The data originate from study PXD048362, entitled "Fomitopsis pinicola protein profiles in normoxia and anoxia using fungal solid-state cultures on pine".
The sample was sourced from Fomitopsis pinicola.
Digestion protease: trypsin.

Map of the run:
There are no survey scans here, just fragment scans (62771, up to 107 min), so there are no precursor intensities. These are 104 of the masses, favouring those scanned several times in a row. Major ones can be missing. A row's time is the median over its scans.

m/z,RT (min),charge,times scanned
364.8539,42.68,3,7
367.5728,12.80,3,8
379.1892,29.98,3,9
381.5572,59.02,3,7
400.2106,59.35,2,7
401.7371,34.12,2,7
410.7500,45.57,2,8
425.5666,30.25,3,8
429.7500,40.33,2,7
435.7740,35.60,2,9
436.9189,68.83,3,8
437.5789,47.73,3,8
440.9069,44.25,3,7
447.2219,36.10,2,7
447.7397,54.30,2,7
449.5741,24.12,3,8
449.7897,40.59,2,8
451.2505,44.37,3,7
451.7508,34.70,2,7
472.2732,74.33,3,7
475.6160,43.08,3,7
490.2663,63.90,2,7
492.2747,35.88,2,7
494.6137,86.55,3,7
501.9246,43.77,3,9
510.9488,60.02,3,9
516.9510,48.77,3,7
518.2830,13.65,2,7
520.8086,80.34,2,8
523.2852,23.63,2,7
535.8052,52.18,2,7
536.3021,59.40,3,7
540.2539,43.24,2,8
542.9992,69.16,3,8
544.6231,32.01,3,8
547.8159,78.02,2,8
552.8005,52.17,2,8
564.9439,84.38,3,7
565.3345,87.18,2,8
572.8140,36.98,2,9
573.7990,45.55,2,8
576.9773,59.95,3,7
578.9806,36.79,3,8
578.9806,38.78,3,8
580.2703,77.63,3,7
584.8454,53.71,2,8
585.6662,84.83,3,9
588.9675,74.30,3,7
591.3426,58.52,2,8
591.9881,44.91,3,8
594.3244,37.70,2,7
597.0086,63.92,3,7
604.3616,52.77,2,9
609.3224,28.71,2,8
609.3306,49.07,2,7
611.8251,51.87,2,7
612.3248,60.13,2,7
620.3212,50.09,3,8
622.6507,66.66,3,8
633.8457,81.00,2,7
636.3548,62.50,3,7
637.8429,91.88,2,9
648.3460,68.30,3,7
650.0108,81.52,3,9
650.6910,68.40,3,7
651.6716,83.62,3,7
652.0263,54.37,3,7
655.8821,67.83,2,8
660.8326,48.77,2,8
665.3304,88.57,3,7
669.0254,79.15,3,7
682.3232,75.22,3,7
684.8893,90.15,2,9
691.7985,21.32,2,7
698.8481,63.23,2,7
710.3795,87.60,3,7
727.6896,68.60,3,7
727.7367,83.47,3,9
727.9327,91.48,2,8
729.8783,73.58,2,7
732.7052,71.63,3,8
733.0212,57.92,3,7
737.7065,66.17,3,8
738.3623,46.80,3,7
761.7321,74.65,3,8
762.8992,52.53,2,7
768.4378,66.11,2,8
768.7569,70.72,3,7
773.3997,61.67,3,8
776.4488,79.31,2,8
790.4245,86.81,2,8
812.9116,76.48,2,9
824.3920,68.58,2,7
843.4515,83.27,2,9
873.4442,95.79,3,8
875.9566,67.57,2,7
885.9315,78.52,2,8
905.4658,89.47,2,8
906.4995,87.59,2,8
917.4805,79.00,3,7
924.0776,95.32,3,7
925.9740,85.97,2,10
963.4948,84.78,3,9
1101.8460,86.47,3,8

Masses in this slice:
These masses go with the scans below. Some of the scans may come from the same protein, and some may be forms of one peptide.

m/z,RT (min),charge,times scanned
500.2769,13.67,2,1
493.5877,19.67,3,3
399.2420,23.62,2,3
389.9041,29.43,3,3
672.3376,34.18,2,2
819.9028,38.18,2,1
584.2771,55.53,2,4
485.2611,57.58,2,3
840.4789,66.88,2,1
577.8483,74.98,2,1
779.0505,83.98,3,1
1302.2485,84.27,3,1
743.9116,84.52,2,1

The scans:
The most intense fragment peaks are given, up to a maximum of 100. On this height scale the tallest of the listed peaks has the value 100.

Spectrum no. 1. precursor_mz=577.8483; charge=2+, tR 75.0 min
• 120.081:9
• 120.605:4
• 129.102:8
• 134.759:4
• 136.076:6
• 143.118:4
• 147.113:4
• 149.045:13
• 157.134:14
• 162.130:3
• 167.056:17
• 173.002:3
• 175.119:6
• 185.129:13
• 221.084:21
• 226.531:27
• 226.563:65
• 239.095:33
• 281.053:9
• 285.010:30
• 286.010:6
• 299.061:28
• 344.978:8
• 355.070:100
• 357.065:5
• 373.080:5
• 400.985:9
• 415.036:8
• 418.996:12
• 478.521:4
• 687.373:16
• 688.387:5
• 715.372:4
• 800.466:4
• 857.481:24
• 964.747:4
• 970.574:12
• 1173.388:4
What it could be: {"ALLGIGDNLIR": "very high"}
Protein: cystathionine gamma-lyase (FOMPIDRAFT_1026536, S8DQI6, Fomitopsis schrenkii)
Identified fragments:
| m/z | ion |
|---|---|
| 157.134 | a(2) |
| 175.119 | y(1) |
| 185.129 | b(2) |
| 687.373 | y(6) |
| 800.466 | y(7) |
| 857.481 | y(8) |
| 970.574 | y(9) |

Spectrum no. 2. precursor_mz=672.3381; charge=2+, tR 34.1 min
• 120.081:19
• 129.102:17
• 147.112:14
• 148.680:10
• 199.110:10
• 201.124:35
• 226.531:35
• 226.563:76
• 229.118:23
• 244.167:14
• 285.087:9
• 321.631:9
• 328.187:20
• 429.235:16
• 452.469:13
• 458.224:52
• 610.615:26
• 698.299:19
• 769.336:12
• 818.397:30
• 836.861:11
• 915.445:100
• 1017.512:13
What it could be: {"LDVTPPTDSAEAK": "high"}
Protein: chitin deacetylase (FOMPIDRAFT_148786, S8FL90, Fomitopsis schrenkii)
Identified fragments:
| m/z | ion |
|---|---|
| 129.102 | y(1)-H2O |
| 147.112 | y(1) |
| 199.110 | int(TP) |
| 201.124 | a(2) |
| 229.118 | b(2) |
| 328.187 | b(3) |
| 429.235 | b(4) |
| 458.224 | y(9) 2+ |
| 818.397 | y(8) |
| 915.445 | y(9) |

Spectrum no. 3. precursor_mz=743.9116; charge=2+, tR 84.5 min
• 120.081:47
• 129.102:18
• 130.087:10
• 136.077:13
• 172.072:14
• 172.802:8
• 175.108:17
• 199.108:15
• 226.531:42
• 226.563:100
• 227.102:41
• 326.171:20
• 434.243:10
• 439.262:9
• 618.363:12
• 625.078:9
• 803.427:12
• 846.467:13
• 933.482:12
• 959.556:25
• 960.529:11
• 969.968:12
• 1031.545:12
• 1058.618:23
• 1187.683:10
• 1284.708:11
What it could be: {"TTPEVIVELAWTK": "very high"}
Protein: chitin deacetylase (FOMPIDRAFT_148786, S8FL90, Fomitopsis schrenkii)
Identified fragments:
| m/z | ion |
|---|---|
| 129.102 | y(1)-H2O |
| 130.087 | y(1)-NH3 |
| 175.108 | a(2) |
| 326.171 | int(PEV) |
| 434.243 | y(3) |
| 618.363 | y(5) |
| 846.467 | y(7) |
| 959.556 | y(8) |
| 1058.618 | y(9) |
| 1187.683 | y(10) |
| 1284.708 | y(11) |

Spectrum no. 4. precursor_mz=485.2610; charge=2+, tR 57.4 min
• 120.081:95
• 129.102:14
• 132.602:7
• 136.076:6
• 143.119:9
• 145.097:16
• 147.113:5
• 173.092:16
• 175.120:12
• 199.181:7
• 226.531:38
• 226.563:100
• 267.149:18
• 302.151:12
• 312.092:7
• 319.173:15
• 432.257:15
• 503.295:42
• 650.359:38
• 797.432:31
What it could be: {"ATFFAIGSR": "very high"}
Protein: chitin deacetylase (FOMPIDRAFT_148786, S8FL90, Fomitopsis schrenkii)
Identified fragments:
| m/z | ion |
|---|---|
| 120.081 | immonium F |
| 145.097 | a(2) |
| 173.092 | b(2) |
| 175.120 | y(1) |
| 302.151 | b(3)-H2O |
| 319.173 | y(3) |
| 432.257 | y(4) |
| 503.295 | y(5) |
| 650.359 | y(6) |
| 797.432 | y(7) |

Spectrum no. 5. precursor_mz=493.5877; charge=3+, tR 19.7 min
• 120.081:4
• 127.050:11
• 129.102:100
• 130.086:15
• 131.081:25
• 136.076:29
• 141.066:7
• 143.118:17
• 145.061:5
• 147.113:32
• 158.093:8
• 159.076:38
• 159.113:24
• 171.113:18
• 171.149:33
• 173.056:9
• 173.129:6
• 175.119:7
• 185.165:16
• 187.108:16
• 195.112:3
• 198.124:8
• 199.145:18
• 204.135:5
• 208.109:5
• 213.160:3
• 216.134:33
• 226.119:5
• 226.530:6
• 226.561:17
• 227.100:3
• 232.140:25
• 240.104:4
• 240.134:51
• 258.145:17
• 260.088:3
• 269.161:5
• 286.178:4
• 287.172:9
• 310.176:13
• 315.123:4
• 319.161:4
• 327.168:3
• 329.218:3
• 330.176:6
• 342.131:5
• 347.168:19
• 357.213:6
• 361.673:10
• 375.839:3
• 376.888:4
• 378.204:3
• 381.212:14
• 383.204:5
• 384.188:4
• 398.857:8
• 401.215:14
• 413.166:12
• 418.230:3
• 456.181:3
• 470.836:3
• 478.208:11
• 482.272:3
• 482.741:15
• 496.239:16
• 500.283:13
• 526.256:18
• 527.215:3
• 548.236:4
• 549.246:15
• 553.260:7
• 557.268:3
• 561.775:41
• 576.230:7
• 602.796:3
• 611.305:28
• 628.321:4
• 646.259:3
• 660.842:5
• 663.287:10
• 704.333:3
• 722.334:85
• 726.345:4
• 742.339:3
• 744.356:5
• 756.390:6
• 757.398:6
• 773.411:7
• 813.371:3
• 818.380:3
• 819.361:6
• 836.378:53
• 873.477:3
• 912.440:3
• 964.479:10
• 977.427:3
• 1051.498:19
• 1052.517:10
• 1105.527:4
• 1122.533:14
What it could be: {"ASVVASKKPEDAYN": "high"}
Protein: Uncharacterized protein (FOMPIDRAFT_1023367, S8EDJ6, Fomitopsis schrenkii)
Identified fragments:
| m/z | ion |
|---|---|
| 131.081 | a(2) |
| 136.076 | immonium Y |
| 141.066 | b(2)-H2O |
| 159.076 | b(2) |
| 240.134 | b(3)-H2O |
| 258.145 | b(3) |
| 269.161 | int(ASK-H2O) |
| 286.178 | int(SVV) |
| 287.172 | int(ASK) |
| 329.218 | a(4) |
| 342.131 | int(PED) |
| 357.213 | b(4) |
| 413.166 | int(PEDA) |
| 482.741 | y(8) 2+ |
| 526.256 | y(9) 2+ |
| 553.260 | y(10)-NH3 2+ |
| 561.775 | y(10) 2+ |
| 576.230 | int(PEDAY) |
| 602.796 | y(11)-NH3 2+ |
| 611.305 | y(11) 2+ |
| 660.842 | y(12) 2+ |
| 836.378 | y(7) |
| 964.479 | y(8) |
| 1051.498 | y(9) |
| 1122.533 | y(10) |

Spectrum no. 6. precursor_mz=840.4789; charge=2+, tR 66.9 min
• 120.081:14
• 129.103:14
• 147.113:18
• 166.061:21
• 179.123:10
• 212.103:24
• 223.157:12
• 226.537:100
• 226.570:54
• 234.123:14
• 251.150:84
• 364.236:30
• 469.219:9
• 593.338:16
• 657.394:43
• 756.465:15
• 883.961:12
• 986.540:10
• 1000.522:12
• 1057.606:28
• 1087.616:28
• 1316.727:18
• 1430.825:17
What it could be: {"IHISAAPGQDALFVIK": "high"}
Protein: Uncharacterized protein (FOMPIDRAFT_1023367, S8EDJ6, Fomitopsis schrenkii)
Identified fragments:
| m/z | ion |
|---|---|
| 120.081 | immonium F |
| 129.103 | y(1)-H2O |
| 147.113 | y(1) |
| 223.157 | a(2) |
| 251.150 | b(2) |
| 364.236 | b(3) |
| 593.338 | b(6) |
| 1087.616 | y(10) |
| 1316.727 | y(13) |

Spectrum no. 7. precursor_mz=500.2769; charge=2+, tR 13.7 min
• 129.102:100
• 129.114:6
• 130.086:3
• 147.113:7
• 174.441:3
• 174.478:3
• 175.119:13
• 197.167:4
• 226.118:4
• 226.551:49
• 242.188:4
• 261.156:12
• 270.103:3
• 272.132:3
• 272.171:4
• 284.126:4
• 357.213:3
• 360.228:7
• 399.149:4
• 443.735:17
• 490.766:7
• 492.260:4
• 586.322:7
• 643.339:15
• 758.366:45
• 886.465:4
What it could be: {"KLDELEPR": "moderate"}
Protein: Uncharacterized protein (FOMPIDRAFT_1162029, S8FS82, Fomitopsis schrenkii), if the peptide is right
Identified fragments:
| m/z | ion |
|---|---|
| 129.114 | immonium R |
| 175.119 | y(1) |
| 242.188 | b(2) |
| 272.171 | y(2) |
| 357.213 | b(3) |
| 643.339 | y(5) |
| 758.366 | y(6) |

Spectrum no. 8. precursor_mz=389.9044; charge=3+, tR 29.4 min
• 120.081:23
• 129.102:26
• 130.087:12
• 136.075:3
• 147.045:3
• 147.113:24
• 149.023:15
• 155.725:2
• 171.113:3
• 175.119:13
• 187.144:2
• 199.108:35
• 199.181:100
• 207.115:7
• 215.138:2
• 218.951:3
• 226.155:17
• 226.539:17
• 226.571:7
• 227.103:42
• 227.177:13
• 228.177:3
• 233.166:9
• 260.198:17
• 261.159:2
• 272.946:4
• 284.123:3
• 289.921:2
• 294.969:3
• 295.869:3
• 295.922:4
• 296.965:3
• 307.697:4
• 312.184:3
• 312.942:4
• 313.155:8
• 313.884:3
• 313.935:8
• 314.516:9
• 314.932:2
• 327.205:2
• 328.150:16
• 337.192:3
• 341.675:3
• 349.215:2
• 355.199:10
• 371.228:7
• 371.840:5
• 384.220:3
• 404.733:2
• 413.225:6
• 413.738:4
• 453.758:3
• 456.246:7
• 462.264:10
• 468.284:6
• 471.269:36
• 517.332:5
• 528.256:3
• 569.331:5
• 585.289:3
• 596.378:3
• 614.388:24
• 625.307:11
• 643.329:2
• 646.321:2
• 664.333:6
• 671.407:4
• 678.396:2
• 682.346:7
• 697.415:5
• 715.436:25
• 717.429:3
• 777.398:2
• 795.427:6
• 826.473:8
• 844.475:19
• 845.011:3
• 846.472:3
What it could be: {"LIPETPKELK": "very high"}
Protein: Uncharacterized protein (FOMPIDRAFT_1023367, S8EDJ6, Fomitopsis schrenkii)
Identified fragments:
| m/z | ion |
|---|---|
| 129.102 | y(1)-H2O |
| 130.087 | y(1)-NH3 |
| 147.113 | y(1) |
| 171.113 | int(TP-CO) |
| 199.108 | int(TP) |
| 199.181 | a(2) |
| 226.155 | int(PK) |
| 227.103 | int(PE) |
| 227.177 | b(2) |
| 260.198 | y(2) |
| 307.697 | y(5) 2+ |
| 314.516 | y(8) 3+ |
| 327.205 | int(TPK) |
| 328.150 | int(PET) |
| 349.215 | y(6)-H2O 2+ |
| 355.199 | int(PKE) |
| 371.228 | y(3)-H2O |
| 413.738 | y(7)-H2O 2+ |
| 456.246 | int(ETPK) |
| 462.264 | y(8)-H2O 2+ |
| 468.284 | int(PKEL) |
| 471.269 | y(8) 2+ |
| 517.332 | y(4) |
| 596.378 | y(5)-H2O |
| 614.388 | y(5) |
| 682.346 | int(PETPKE) |
| 697.415 | y(6)-H2O |
| 715.436 | y(6) |
| 826.473 | y(7)-H2O |
| 844.475 | y(7) |

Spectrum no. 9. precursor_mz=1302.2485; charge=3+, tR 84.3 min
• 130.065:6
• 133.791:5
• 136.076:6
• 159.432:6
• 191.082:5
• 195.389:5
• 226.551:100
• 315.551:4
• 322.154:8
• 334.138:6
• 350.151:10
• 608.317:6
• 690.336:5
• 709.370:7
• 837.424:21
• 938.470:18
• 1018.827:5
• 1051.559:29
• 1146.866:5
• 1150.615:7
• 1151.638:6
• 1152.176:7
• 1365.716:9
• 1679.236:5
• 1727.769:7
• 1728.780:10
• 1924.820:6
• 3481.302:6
What it could be: {"YWTPPGGFDKFSQSTFSC[+57.0215]C[+57.0215]NGDNTVLTGATGGTAFR": "high"}
Protein: Uncharacterized protein (FOMPIDRAFT_1023367, S8EDJ6, Fomitopsis schrenkii)
Identified fragments:
| m/z | ion |
|---|---|
| 136.076 | immonium Y |
| 322.154 | a(2) |
| 350.151 | b(2) |
| 608.317 | y(6) |
| 709.370 | y(7) |
| 837.424 | y(9) |
| 938.470 | y(10) |
| 1051.559 | y(11) |
| 1150.615 | y(12) |
| 1365.716 | y(14) |
| 1679.236 | y(32) 2+ |
| 1727.769 | y(33) 2+ |

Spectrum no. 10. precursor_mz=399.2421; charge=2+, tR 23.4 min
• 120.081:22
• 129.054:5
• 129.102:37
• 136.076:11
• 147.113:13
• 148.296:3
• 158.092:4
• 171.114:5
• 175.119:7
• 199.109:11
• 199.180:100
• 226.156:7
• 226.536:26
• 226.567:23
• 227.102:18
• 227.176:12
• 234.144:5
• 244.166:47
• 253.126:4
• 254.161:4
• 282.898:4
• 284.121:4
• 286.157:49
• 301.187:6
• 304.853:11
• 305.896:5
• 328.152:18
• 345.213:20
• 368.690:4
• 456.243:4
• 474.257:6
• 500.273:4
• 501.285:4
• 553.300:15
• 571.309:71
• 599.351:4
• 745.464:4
Compared with scan 8, the neutral mass is about 370.22 Da lighter. The peaks in common include scan 8's b(2) and y(1). Moved by the same mass, divided by the ion's charge: scan 8's y(5) to 244.166 (y(2) here), y(6) to 345.213 (y(3) here), y(7) to 474.257 (y(4) here), y(8) 2+ to 286.157 (y(5) 2+ here).
What it could be: {"LIPETPK": "very high"}
Protein: Uncharacterized protein (FOMPIDRAFT_1023367, S8EDJ6, Fomitopsis schrenkii)
Identified fragments:
| m/z | ion |
|---|---|
| 129.102 | y(1)-H2O |
| 147.113 | y(1) |
| 171.114 | int(TP-CO) |
| 199.109 | int(TP) |
| 199.180 | a(2) |
| 226.156 | y(2)-H2O |
| 227.102 | int(PE) |
| 227.176 | b(2) |
| 244.166 | y(2) |
| 286.157 | y(5) 2+ |
| 328.152 | int(PET) |
| 345.213 | y(3) |
| 456.243 | y(4)-H2O |
| 474.257 | y(4) |
| 553.300 | y(5)-H2O |
| 571.309 | y(5) |

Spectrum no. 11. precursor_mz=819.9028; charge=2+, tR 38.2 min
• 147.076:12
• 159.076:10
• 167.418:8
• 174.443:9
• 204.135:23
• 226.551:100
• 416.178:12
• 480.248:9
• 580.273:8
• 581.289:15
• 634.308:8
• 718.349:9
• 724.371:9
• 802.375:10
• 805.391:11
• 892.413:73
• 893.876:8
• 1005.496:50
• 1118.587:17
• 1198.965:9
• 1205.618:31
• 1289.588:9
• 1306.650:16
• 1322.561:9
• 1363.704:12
What it could be: {"SSTGTSLISSHTFEGK": "very high"}
Protein: Uncharacterized protein (FOMPIDRAFT_1023367, S8EDJ6, Fomitopsis schrenkii)
Identified fragments:
| m/z | ion |
|---|---|
| 147.076 | a(2) |
| 159.076 | int(TG) |
| 204.135 | y(2) |
| 416.178 | b(5)-H2O |
| 480.248 | y(4) |
| 580.273 | b(12) 2+ |
| 581.289 | y(5) |
| 634.308 | b(7) |
| 718.349 | y(6) |
| 724.371 | y(14)-NH3 2+ |
| 805.391 | y(7) |
| 892.413 | y(8) |
| 1005.496 | y(9) |
| 1118.587 | y(10) |
| 1205.618 | y(11) |
| 1306.650 | b(13) |
| 1363.704 | y(13) |

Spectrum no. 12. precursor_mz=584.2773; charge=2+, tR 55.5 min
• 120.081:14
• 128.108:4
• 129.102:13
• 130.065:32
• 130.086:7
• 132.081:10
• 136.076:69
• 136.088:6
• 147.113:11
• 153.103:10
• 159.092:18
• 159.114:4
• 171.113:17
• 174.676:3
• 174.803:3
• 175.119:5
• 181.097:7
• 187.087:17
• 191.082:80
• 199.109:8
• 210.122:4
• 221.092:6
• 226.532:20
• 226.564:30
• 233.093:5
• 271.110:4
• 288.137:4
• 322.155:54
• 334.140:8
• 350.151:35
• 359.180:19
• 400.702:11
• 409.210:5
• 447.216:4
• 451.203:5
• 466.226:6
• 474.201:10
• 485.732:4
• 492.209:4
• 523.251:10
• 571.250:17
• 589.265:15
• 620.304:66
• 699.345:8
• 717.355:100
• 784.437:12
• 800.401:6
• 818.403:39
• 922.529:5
What it could be: {"YWTPPGGFDK": "very high"}
Protein: Uncharacterized protein (FOMPIDRAFT_1023367, S8EDJ6, Fomitopsis schrenkii)
Identified fragments:
| m/z | ion |
|---|---|
| 120.081 | immonium F |
| 129.102 | y(1)-H2O |
| 130.086 | y(1)-NH3 |
| 136.076 | immonium Y |
| 147.113 | y(1) |
| 159.092 | immonium W |
| 171.113 | int(TP-CO) |
| 181.097 | int(TP-H2O) |
| 199.109 | int(TP) |
| 288.137 | int(WT) |
| 322.155 | a(2) |
| 350.151 | b(2) |
| 359.180 | y(7) 2+ |
| 400.702 | y(8)-H2O 2+ |
| 409.210 | y(3) |
| 451.203 | b(3) |
| 466.226 | y(4) |
| 474.201 | int(PGGFD) |
| 523.251 | y(5) |
| 571.250 | int(PPGGFD) |
| 620.304 | y(6) |
| 699.345 | y(7)-H2O |
| 717.355 | y(7) |
| 800.401 | y(8)-H2O |
| 818.403 | y(8) |

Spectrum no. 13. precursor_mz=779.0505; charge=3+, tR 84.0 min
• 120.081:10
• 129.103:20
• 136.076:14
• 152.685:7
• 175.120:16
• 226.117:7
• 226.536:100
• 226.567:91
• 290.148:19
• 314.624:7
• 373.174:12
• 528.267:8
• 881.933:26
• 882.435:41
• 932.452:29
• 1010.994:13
What it could be: {"DSLGVTPIYWRPPYGDIDDR": "high"}
Protein: chitin deacetylase (FOMPIDRAFT_148786, S8FL90, Fomitopsis schrenkii)
Identified fragments:
| m/z | ion |
|---|---|
| 136.076 | immonium Y |
| 175.120 | y(1) |
| 290.148 | y(2) |
| 373.174 | b(4) |
| 881.933 | y(14) 2+ |
| 882.435 | y(14) 2+ 13C |
| 932.452 | y(15) 2+ |

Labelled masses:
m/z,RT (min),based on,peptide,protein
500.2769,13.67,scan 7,KLDELEPR (uncertain),"Uncharacterized protein (S8FS82), if the peptide is right"
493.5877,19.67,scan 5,ASVVASKKPEDAYN,Uncharacterized protein (S8EDJ6)
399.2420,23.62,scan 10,LIPETPK,Uncharacterized protein (S8EDJ6)
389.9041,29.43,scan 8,LIPETPKELK,Uncharacterized protein (S8EDJ6)
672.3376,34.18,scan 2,LDVTPPTDSAEAK,chitin deacetylase (S8FL90)
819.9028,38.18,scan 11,SSTGTSLISSHTFEGK,Uncharacterized protein (S8EDJ6)
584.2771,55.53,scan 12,YWTPPGGFDK,Uncharacterized protein (S8EDJ6)
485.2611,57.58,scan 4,ATFFAIGSR,chitin deacetylase (S8FL90)
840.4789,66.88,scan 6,IHISAAPGQDALFVIK,Uncharacterized protein (S8EDJ6)
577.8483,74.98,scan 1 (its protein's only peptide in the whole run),ALLGIGDNLIR,cystathionine gamma-lyase (S8DQI6) (rests on one peptide)
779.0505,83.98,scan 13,DSLGVTPIYWRPPYGDIDDR,chitin deacetylase (S8FL90)
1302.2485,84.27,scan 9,YWTPPGGFDKFSQSTFSC[+57.0215]C[+57.0215]NGDNTVLTGATGGTAFR,Uncharacterized protein (S8EDJ6)
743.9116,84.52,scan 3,TTPEVIVELAWTK,chitin deacetylase (S8FL90)

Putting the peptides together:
- Scans 2, 3, 4 and 13: 4 peptides of chitin deacetylase (FOMPIDRAFT_148786, S8FL90, Fomitopsis schrenkii). These scans cover residues 117-129, 217-225, 257-269 and 274-293 of its 479 residues.
- Scans 5, 6, 8, 9, 10, 11 and 12: 7 peptides of Uncharacterized protein (FOMPIDRAFT_1023367, S8EDJ6, Fomitopsis schrenkii). These scans cover residues 27-36, 66-101, 126-139, 142-157 and 164-179 of its 186 residues.